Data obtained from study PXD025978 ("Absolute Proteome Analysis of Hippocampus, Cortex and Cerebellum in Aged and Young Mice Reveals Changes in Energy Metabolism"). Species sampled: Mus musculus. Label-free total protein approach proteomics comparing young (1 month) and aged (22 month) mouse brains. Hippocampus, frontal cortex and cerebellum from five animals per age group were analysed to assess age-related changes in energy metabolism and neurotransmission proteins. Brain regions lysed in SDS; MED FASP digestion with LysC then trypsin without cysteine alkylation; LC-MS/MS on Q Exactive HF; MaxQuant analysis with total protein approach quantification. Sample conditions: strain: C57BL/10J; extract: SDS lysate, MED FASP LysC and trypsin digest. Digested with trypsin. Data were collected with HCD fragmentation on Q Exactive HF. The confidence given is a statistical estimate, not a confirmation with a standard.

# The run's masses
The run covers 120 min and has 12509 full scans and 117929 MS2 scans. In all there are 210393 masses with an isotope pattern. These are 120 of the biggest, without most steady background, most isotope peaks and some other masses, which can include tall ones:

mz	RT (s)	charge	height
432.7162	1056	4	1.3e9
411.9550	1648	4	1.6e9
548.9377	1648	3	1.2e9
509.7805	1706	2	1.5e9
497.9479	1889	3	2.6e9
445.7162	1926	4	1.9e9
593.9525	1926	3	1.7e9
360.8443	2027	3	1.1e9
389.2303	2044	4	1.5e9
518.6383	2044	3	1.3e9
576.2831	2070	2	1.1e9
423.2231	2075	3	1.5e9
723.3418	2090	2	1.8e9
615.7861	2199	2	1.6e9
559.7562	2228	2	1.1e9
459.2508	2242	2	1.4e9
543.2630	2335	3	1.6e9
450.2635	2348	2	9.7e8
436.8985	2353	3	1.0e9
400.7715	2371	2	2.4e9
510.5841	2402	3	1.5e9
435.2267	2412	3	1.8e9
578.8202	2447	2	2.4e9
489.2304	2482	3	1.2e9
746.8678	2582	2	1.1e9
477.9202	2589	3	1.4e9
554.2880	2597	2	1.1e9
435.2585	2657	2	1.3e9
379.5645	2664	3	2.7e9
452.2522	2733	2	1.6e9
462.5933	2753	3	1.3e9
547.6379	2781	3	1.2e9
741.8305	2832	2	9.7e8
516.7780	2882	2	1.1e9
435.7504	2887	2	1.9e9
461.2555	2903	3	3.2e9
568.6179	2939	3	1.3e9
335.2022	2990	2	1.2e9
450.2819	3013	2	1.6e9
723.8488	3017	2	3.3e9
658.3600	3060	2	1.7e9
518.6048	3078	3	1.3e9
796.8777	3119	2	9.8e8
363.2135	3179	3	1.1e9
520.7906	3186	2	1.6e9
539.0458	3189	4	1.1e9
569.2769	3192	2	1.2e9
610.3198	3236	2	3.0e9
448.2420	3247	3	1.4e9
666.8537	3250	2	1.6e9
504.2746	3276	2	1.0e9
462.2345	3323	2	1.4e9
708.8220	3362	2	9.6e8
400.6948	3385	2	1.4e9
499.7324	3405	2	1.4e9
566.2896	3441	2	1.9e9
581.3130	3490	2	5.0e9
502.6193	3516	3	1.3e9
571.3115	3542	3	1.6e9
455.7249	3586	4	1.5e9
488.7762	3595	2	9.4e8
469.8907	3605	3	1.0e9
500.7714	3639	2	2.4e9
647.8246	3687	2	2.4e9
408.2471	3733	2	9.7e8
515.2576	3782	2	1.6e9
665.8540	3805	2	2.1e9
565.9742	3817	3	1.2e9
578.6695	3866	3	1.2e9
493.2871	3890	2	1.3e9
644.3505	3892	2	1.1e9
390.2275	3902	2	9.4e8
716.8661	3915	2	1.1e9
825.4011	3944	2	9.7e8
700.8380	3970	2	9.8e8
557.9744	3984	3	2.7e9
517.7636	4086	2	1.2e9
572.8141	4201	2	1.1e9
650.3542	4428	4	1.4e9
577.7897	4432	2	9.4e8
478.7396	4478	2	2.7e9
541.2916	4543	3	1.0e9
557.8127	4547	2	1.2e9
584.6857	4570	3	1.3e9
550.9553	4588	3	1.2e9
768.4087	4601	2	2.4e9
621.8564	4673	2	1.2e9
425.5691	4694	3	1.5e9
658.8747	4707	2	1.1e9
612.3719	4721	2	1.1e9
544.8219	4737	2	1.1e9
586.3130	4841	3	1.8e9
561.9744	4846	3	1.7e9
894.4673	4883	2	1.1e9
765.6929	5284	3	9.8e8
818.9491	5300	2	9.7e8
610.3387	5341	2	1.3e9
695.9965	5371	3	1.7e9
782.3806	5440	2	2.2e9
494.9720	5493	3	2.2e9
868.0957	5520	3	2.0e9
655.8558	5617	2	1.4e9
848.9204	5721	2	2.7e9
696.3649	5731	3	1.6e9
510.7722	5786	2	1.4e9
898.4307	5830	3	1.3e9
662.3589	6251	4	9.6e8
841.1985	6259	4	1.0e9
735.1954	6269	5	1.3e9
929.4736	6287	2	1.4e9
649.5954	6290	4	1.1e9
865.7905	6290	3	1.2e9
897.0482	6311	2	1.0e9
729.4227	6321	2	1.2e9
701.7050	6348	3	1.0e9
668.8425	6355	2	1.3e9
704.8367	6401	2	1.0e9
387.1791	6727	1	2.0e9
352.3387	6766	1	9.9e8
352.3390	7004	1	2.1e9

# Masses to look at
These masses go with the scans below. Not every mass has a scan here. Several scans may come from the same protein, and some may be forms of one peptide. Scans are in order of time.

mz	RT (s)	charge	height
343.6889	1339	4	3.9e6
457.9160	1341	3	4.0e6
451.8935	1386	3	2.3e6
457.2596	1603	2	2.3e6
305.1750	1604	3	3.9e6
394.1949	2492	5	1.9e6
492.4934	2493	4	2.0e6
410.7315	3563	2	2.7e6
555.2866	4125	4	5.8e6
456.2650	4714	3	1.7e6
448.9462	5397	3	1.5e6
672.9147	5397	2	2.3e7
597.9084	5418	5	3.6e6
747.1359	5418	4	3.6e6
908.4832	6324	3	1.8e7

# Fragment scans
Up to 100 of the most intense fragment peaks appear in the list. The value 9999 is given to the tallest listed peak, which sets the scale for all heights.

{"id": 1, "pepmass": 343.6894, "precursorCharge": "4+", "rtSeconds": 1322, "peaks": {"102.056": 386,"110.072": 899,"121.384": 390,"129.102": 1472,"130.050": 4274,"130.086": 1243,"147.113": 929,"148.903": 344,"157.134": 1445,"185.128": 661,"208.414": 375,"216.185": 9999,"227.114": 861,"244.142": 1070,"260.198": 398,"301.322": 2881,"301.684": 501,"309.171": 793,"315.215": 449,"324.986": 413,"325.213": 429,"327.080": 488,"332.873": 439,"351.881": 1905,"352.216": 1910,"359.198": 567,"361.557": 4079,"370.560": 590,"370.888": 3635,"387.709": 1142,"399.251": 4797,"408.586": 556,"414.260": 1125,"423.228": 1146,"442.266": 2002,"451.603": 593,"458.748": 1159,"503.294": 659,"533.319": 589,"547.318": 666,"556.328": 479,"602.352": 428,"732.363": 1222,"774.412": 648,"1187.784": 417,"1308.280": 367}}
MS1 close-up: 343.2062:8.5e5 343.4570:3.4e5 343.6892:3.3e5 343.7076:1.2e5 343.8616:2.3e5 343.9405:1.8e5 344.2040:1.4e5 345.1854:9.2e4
Assignments: 147.11 -> y1 +K, 503.29 -> y4 +ERA, 301.68 -> y5++ +V, 359.20 -> y6++ +D, 774.41 -> y7 +G, 387.71 -> y7++, 423.23 -> y8++ +A, 244.14 -> b2 +SR, 129.10 -> y1-H2O, 130.09 -> y1-NH3, 227.11 -> b2-NH3, 315.22 -> a3, 102.06 -> imm(E)
Leading candidate: SRVPSAGDVERAK (0.99)

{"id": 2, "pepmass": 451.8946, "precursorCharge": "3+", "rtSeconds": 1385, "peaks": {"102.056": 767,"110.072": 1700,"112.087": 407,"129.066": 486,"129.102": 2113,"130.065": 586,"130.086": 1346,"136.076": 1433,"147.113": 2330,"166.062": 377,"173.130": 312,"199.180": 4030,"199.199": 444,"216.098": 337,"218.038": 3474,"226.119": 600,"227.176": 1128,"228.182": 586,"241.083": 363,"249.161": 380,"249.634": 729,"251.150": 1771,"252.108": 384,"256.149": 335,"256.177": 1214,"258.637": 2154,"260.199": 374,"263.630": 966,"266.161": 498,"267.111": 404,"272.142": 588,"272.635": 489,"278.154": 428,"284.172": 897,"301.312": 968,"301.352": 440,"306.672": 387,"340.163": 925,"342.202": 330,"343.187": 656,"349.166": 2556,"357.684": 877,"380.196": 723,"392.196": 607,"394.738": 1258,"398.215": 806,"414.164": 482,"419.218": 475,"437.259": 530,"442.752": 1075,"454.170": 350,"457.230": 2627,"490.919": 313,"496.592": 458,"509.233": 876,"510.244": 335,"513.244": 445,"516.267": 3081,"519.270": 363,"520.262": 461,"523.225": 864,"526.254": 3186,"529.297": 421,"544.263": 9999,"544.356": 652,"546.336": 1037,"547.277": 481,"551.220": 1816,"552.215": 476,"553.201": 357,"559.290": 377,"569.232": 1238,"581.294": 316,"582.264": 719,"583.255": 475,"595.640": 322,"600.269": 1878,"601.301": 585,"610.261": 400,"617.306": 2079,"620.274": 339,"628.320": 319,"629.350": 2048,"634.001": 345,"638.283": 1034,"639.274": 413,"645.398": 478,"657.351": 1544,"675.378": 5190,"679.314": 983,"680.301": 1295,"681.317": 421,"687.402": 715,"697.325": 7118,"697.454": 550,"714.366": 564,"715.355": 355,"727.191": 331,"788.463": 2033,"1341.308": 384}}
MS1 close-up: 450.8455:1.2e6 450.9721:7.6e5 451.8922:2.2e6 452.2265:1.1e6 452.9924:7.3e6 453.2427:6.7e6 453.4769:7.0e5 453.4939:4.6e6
Assignments: 147.11 -> y1 +K, 284.17 -> y2 +H, 398.22 -> y3 +N, 513.24 -> y4 +D, 600.27 -> y5 +S, 697.33 -> y6 +P, 349.17 -> y6++, 343.19 -> b2 +RW, 457.23 -> b3 +N, 544.26 -> b4 +S, 272.64 -> b4++, 657.35 -> b5 +L, 129.10 -> y1-H2O, 130.09 -> y1-NH3, 266.16 -> y2-H2O, 582.26 -> y5-H2O, 679.31 -> y6-H2O, 680.30 -> y6-NH3, 340.16 -> y6-H2O++, 526.25 -> b4-H2O, 263.63 -> b4-H2O++, 516.27 -> a4, 629.35 -> a5, 414.16 -> PSDN internal, 454.17 -> SDNH internal, 551.22 -> PSDNH internal, 110.07 -> imm(H), 112.09 -> imm(R-NH3)
Leading candidate: RWNSLPSDNHK (0.99)

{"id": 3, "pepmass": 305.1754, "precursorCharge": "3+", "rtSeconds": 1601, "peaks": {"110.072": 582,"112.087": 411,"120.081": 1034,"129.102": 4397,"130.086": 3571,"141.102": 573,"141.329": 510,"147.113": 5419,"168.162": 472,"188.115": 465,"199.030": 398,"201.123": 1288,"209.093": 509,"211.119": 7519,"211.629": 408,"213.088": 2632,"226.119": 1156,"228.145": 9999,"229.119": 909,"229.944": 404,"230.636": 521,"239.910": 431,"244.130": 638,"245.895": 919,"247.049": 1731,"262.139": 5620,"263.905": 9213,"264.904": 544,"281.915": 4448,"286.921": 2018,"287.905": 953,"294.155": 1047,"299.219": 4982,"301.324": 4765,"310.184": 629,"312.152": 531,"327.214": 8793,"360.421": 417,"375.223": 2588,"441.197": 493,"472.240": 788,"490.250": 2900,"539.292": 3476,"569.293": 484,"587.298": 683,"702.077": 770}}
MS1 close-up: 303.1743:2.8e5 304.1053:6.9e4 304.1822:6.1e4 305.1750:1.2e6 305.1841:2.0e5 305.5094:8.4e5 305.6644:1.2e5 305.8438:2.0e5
Assignments: 147.11 -> y1 +K, 262.14 -> y2 +D, 375.22 -> y3 +L, 188.12 -> y3++, 490.25 -> y4 +D, 587.30 -> y5 +P, 294.16 -> y5++, 228.15 -> b2 +AR, 327.21 -> b3 +V, 539.29 -> b5 +PD, 129.10 -> y1-H2O, 130.09 -> y1-NH3, 244.13 -> y2-H2O, 472.24 -> y4-H2O, 569.29 -> y5-H2O, 211.12 -> b2-NH3, 310.18 -> b3-NH3, 299.22 -> a3, 201.12 -> DL-CO internal, 213.09 -> PD internal, 229.12 -> DL internal, 441.20 -> PDLD internal, 112.09 -> imm(R-NH3)
Leading candidate: ARVPDLDK (0.99)

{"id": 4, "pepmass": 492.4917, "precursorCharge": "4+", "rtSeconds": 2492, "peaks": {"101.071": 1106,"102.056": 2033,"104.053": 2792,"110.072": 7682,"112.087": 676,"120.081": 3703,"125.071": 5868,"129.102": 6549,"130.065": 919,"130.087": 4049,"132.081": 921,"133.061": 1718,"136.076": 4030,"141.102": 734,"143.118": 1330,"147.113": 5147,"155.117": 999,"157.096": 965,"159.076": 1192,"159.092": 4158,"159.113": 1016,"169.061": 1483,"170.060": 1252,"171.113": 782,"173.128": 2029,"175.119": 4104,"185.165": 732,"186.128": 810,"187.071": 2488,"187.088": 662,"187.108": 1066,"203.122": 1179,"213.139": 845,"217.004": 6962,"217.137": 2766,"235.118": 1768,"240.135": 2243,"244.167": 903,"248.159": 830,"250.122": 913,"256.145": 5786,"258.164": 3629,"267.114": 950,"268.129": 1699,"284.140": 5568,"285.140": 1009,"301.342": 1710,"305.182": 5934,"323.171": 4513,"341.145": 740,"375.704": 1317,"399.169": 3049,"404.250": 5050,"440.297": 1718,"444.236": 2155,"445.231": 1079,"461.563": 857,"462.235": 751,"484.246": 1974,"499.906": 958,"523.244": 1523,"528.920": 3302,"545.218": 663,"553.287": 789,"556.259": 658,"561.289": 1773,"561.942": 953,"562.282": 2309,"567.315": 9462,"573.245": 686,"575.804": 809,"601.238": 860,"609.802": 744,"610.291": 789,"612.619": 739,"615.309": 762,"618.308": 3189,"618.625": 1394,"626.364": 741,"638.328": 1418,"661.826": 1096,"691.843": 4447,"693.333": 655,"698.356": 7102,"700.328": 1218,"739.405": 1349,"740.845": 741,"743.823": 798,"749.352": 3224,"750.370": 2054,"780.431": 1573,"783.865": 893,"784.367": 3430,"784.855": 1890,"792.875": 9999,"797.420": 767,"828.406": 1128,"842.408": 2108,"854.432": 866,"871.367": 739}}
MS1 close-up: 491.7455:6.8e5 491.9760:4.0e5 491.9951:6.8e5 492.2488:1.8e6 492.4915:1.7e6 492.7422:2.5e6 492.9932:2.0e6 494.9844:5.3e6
Assignments: 175.12 -> y1 +R, 130.09 -> y3+++ +GR, 375.70 -> y6++ +YQA, 444.24 -> y7++ +H, 561.29 -> y9++ +HP, 618.31 -> y10++ +N, 691.84 -> y11++ +F, 461.56 -> y11+++, 749.35 -> y12++ +D, 499.91 -> y12+++, 792.88 -> y13++ +S, 528.92 -> y13+++, 842.41 -> y14++ +V, 561.94 -> y14+++, 284.14 -> b2 +PW, 484.25 -> y8-NH3++, 609.80 -> y10-NH3++, 740.85 -> y12-NH3++, 783.87 -> y13-H2O++, 784.37 -> y13-NH3++, 256.15 -> a2, 101.07 -> imm(Q), 110.07 -> imm(H), 112.09 -> imm(R-NH3), 120.08 -> imm(F), 136.08 -> imm(Y), 159.09 -> imm(W)
Leading candidate: PWVSDFNHPHYQAGRR (0.99)

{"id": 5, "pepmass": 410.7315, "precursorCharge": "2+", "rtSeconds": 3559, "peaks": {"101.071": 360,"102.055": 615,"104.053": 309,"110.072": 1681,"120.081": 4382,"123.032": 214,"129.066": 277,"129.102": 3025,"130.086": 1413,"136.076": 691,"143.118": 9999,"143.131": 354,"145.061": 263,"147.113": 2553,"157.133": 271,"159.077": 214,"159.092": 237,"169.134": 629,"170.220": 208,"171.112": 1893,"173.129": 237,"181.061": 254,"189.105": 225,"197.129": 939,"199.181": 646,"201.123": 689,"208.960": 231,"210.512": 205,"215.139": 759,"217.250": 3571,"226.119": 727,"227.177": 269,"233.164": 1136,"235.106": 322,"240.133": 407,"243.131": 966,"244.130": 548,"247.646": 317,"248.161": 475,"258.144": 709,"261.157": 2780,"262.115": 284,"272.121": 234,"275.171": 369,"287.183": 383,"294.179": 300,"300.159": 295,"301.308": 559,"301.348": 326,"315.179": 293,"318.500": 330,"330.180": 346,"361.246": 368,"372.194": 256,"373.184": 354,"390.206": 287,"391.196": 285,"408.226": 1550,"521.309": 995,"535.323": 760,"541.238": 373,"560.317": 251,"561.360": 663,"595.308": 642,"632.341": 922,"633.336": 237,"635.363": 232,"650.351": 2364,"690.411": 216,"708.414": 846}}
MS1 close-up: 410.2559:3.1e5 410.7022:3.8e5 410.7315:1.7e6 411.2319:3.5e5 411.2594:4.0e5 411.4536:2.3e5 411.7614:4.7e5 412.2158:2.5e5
Assignments: 147.11 -> y1 +K, 261.16 -> y2 +N, 408.23 -> y3 +F, 521.31 -> y4 +L, 650.35 -> y5 +E, 171.11 -> b2 +IG, 300.16 -> b3 +E, 560.32 -> b5 +LF, 129.10 -> y1-H2O, 130.09 -> y1-NH3, 244.13 -> y2-NH3, 391.20 -> y3-NH3, 632.34 -> y5-H2O, 633.34 -> y5-NH3, 143.12 -> a2, 372.19 -> ELF-H2O internal, 390.21 -> ELF internal, 102.06 -> imm(E), 120.08 -> imm(F)
Leading candidate: IGELFNK (0.98)

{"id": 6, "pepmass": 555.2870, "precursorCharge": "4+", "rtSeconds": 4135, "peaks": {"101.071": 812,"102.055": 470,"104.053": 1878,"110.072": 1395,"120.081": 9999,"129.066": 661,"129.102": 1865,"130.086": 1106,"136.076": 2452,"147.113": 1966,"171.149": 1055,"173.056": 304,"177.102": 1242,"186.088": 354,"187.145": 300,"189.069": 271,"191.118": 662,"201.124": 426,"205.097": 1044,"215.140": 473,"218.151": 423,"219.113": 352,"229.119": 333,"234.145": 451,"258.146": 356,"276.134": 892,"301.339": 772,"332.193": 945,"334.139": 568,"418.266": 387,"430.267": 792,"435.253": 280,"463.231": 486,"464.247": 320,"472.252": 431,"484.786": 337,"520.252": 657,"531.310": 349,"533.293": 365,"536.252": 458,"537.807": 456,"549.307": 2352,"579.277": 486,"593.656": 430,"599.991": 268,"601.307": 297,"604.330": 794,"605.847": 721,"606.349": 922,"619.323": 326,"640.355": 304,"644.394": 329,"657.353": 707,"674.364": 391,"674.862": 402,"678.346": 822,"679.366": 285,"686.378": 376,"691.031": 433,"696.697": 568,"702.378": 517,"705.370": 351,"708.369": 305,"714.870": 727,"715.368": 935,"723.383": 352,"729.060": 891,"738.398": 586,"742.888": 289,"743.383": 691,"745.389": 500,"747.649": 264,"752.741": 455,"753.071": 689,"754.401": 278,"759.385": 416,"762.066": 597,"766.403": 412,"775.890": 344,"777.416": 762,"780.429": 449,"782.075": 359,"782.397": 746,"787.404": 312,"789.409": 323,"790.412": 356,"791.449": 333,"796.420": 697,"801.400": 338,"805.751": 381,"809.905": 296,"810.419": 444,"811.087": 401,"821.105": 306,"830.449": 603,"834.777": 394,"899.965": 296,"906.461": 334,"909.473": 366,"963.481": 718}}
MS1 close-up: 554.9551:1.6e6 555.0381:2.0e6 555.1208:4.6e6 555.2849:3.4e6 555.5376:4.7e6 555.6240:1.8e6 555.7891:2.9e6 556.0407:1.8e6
Assignments: 147.11 -> y1 +K, 234.15 -> y2 +S, 418.27 -> y4 +LA, 533.29 -> y5 +D, 604.33 -> y6 +A, 789.41 -> y8 +GQ, 129.07 -> b2 +AG, 435.25 -> b8++, 484.79 -> b9++ +V, 549.31 -> b10++ +E, 605.85 -> b11++ +L, 657.35 -> b12++ +C, 714.87 -> b13++ +D, 743.38 -> b14++ +G, 129.10 -> y1-H2O, 130.09 -> y1-NH3, 201.12 -> y4-NH3++, 258.15 -> y5-H2O++, 715.37 -> y7-NH3, 738.40 -> b7-H2O, 101.07 -> a2, 472.25 -> ERVS internal, 102.06 -> imm(E), 606.35 -> b11++ isotope, 790.41 -> y8 isotope
Leading candidate: AGRERVSLVELCDGQADLASK via the M+1 peak (0.99)

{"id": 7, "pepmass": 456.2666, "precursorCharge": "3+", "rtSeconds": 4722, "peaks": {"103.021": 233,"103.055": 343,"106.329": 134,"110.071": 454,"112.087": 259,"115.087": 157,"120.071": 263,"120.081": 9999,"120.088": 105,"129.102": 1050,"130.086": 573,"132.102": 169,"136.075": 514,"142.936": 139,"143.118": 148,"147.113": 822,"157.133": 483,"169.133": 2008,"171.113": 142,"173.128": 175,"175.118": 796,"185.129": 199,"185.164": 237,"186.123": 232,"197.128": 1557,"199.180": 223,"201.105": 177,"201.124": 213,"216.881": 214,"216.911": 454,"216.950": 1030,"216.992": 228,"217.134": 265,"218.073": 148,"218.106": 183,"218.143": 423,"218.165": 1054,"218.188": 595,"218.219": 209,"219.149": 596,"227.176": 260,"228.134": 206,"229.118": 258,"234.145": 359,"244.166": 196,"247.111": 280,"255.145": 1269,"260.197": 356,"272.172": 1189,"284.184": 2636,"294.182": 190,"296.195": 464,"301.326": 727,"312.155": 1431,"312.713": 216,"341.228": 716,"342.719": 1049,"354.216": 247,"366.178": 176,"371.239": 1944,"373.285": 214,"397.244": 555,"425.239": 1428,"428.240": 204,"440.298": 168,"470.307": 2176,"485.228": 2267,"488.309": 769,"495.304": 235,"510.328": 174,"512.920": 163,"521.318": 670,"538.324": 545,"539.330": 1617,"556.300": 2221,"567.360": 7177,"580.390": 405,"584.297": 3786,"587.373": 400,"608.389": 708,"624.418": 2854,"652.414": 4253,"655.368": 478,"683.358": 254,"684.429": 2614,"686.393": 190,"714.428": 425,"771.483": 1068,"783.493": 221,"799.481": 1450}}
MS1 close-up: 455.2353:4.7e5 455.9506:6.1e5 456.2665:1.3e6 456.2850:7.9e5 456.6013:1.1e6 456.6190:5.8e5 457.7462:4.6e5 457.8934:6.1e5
Assignments: 147.11 -> y1 +K, 260.20 -> y2 +L, 373.29 -> y3 +L, 488.31 -> y4 +D, 587.37 -> y5 +V, 684.43 -> y6 +P, 342.72 -> y6++, 783.49 -> y7 +V, 485.23 -> b5, 584.30 -> b6 +V, 683.36 -> b7 +V, 129.10 -> y1-H2O, 130.09 -> y1-NH3, 556.30 -> a6, 655.37 -> a7, 112.09 -> imm(R-NH3)
Leading candidate: RCPGAVVPVDLLK (0.99)

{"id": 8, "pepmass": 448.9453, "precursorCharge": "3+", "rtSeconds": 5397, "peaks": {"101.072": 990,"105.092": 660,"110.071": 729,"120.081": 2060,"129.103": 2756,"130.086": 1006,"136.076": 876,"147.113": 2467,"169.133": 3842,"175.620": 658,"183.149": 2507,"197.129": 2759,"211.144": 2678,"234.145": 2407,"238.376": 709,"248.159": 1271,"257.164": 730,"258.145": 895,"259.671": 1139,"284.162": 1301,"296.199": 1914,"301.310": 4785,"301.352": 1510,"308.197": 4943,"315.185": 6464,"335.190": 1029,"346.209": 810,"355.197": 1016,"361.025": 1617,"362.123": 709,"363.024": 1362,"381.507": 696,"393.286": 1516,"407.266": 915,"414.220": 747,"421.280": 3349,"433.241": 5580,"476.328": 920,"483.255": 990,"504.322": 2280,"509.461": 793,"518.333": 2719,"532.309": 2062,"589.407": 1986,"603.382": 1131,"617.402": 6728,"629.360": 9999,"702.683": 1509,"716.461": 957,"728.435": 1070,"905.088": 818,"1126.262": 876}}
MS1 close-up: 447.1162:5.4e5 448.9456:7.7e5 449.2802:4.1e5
Assignments: 147.11 -> y1 +K, 346.21 -> y3 +AQ, 433.24 -> y4 +S, 532.31 -> y5 +V, 629.36 -> y6 +P, 315.19 -> y6++, 728.44 -> y7 +V, 211.14 -> b2 +LP, 308.20 -> b3 +P, 421.28 -> b4 +I, 518.33 -> b5 +P, 617.40 -> b6 +V, 129.10 -> y1-H2O, 130.09 -> y1-NH3, 258.15 -> y2-NH3, 183.15 -> a2, 393.29 -> a4, 589.41 -> a6, 169.13 -> PV-CO internal, 197.13 -> PV internal, 284.16 -> PVS internal, 296.20 -> PVV internal, 355.20 -> PVSA internal, 407.27 -> PIPV internal, 483.26 -> PVSAQ internal, 504.32 -> PPIPV internal, 603.38 -> PPIPVV internal, 101.07 -> imm(Q)
Leading candidate: LPPIPVVPVSAQK (0.95)

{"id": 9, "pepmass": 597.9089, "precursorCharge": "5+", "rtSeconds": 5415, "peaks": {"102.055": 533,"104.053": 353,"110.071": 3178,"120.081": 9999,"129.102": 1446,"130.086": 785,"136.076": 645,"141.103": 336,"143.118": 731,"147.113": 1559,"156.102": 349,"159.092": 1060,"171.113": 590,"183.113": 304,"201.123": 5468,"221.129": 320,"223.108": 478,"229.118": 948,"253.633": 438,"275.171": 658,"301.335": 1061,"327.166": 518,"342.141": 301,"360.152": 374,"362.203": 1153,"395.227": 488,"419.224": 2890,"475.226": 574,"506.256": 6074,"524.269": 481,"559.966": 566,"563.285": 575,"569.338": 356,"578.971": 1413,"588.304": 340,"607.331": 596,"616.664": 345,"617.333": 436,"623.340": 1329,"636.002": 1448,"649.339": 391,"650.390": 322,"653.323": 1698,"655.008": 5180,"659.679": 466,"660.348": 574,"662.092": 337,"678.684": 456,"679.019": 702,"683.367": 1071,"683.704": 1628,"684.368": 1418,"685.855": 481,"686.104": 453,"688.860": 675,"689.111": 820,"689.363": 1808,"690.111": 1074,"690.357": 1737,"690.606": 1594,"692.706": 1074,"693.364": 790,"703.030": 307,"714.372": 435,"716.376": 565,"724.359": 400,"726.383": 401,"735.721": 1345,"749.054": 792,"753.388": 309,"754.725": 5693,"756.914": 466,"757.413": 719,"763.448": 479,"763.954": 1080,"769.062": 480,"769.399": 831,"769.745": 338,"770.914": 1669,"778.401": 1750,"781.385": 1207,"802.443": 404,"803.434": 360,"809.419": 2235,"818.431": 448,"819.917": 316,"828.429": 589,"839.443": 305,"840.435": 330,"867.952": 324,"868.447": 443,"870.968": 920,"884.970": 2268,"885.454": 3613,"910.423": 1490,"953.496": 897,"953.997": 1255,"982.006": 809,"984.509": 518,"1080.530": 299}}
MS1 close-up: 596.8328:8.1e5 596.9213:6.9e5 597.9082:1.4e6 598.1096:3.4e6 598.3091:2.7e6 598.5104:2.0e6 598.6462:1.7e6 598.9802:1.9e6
Assignments: 147.11 -> y1 +K, 275.17 -> y3 +GA, 362.20 -> y4 +S, 419.22 -> y5 +G, 506.26 -> y6 +S, 253.63 -> y6++, 653.32 -> y7 +F, 327.17 -> y7++, 724.36 -> y8 +A, 781.39 -> y9 +G, 910.42 -> y10 +E, 1080.53 -> y12 +GI, 809.42 -> y17++, 678.68 -> y20+++ +RYP, 229.12 -> b2 +DI, 828.43 -> b13++, 884.97 -> b14++ +L, 953.50 -> b15++ +H, 636.00 -> b15+++, 982.01 -> b16++ +G, 655.01 -> b16+++, 692.71 -> b17+++ +I, 735.72 -> b18+++ +E, 754.73 -> b19+++ +G, 778.40 -> b20+++ +A, 129.10 -> y1-H2O, 130.09 -> y1-NH3, 819.92 -> b13-NH3++, 201.12 -> a2, 143.12 -> GI-CO internal, 171.11 -> GI internal, 102.06 -> imm(E), 104.05 -> imm(M), 110.07 -> imm(H), 120.08 -> imm(F), 136.08 -> imm(Y), 159.09 -> imm(W), 679.02 -> y20+++ isotope, 954.00 -> b15++ isotope
Leading candidate: DILMHRWRYPSLSLHGIEGAFSGSGAK (0.99)
Looks chimeric with: RIEGLDSNVWVEFTK (3+, m/z 598.31): 395.23 -> y3, 524.27 -> y4, 569.34 -> b5, 623.34 -> y5, 684.37 -> b6, 984.51 -> b9

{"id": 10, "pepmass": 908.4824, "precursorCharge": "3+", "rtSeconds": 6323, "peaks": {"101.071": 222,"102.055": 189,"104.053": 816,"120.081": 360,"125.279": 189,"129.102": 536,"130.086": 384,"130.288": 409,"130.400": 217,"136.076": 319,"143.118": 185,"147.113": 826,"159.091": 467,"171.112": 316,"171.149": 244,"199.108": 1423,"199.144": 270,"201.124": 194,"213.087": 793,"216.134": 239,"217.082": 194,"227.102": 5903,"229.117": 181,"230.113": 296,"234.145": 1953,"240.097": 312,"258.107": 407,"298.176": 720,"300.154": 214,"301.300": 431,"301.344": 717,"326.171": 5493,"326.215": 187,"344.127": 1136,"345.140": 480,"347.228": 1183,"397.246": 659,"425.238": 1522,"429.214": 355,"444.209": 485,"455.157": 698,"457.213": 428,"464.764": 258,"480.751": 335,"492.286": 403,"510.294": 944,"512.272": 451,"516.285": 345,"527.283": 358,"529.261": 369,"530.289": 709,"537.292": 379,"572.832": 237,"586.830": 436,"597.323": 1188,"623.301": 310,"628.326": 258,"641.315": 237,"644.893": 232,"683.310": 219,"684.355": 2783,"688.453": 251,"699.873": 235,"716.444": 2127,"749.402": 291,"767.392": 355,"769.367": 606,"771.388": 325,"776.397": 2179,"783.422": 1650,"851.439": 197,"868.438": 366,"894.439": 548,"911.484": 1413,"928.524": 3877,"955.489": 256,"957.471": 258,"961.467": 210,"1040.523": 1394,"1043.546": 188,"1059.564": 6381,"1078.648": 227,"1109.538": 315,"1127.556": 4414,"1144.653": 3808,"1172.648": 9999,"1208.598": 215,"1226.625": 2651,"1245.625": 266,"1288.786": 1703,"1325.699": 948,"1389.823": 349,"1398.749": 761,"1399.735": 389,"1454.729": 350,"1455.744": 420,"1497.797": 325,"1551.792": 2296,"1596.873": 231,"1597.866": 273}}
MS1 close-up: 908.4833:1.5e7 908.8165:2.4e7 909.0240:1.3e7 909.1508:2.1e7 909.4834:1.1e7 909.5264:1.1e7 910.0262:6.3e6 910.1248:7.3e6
Assignments: 147.11 -> y1 +K, 234.15 -> y2 +S, 347.23 -> y3 +L, 510.29 -> y4 +Y, 597.32 -> y5 +S, 684.36 -> y6 +S, 783.42 -> y7 +V, 911.48 -> y8 +Q, 1040.52 -> y9 +E, 1127.56 -> y10 +S, 1226.63 -> y11 +V, 1325.70 -> y12 +V, 1454.73 -> y13 +E, 1551.79 -> y14 +P, 776.40 -> y14++, 716.44 -> b6, 928.52 -> b8 +PD, 464.76 -> b8++, 1059.56 -> b9 +M, 530.29 -> b9++, 1172.65 -> b10 +I, 586.83 -> b10++, 1398.75 -> b12 +PE, 699.87 -> b12++, 1497.80 -> b13 +V, 749.40 -> b13++, 1596.87 -> b14 +V, 129.10 -> y1-H2O, 130.09 -> y1-NH3, 216.13 -> y2-H2O, 492.29 -> y4-H2O, 1109.54 -> y10-H2O, 767.39 -> y14-H2O++, 688.45 -> a6, 1144.65 -> a10, 171.15 -> VV-CO internal, 199.11 -> PE-CO internal, 199.14 -> VV internal, 201.12 -> SI internal, 213.09 -> PD internal, 217.08 -> SE internal, 227.10 -> PE internal, 229.12 -> EV internal, 230.11 -> EQ-CO internal, 240.10 -> EQ-H2O internal, 258.11 -> EQ internal, 326.17 -> PEV internal, 344.13 -> PDM internal, 345.14 -> SEQ internal, 425.24 -> LVPD internal, 444.21 -> VSEQ internal, 457.21 -> PDMI internal, 512.27 -> PEVVS internal, 641.32 -> PEVVSE internal, 683.31 -> PDMIPE internal, 101.07 -> imm(Q), 102.06 -> imm(E), 104.05 -> imm(M), 120.08 -> imm(F), 136.08 -> imm(Y), 1455.74 -> y13 isotope, 1597.87 -> b14 isotope
Leading candidate: FSIRLVPDMIPEVVSEQVSSYLSK (0.99)
Looks chimeric with: VAEQTPLSALYLASLIK (2+, m/z 909.03): 171.11 -> b2, 300.15 -> b3, 529.26 -> b5, 1078.65 -> y10, 1288.79 -> y12

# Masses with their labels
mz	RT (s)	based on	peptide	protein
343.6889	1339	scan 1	SRVPSAGDVERAK	Tomm34
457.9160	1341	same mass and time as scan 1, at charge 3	SRVPSAGDVERAK	Tomm34
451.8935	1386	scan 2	RWNSLPSDNHK	Tomm34
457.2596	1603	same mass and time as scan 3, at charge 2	ARVPDLDK	Gabarapl1
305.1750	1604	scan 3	ARVPDLDK	Gabarapl1
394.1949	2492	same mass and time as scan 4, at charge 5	PWVSDFNHPHYQAGRR	Cndp2
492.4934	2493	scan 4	PWVSDFNHPHYQAGRR	Cndp2
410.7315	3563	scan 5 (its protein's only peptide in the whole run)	IGELFNK	Prkdc (rests on one peptide)
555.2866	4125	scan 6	AGRERVSLVELCDGQADLASK via the M+1 peak	Fam120c
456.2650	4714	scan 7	RCPGAVVPVDLLK	Fam120c
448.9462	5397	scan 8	LPPIPVVPVSAQK	Tomm34
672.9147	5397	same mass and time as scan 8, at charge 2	LPPIPVVPVSAQK	Tomm34
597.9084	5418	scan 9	DILMHRWRYPSLSLHGIEGAFSGSGAK	Cndp2
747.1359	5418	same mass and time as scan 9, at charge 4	DILMHRWRYPSLSLHGIEGAFSGSGAK	Cndp2
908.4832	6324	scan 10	FSIRLVPDMIPEVVSEQVSSYLSK	Cndp2

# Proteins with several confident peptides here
- Scans 1, 2 and 8: 3 peptides of Mitochondrial import receptor subunit TOM34 (Tomm34, Q9CYG7). These scans cover residues 144-167 and 182-194 of its 309 residues.
- Scans 4, 9 and 10: 3 peptides of Cytosolic non-specific dipeptidase (Cndp2, Q9D1A2). These scans cover residues 303-329, 340-363 and 384-399 of its 475 residues.
- Scans 6 and 7: 2 peptides of Constitutive coactivator of PPAR-gamma-like protein 2 (Fam120c, Q8C3F2). These scans cover residues 13-25 and 860-880 of its 1091 residues.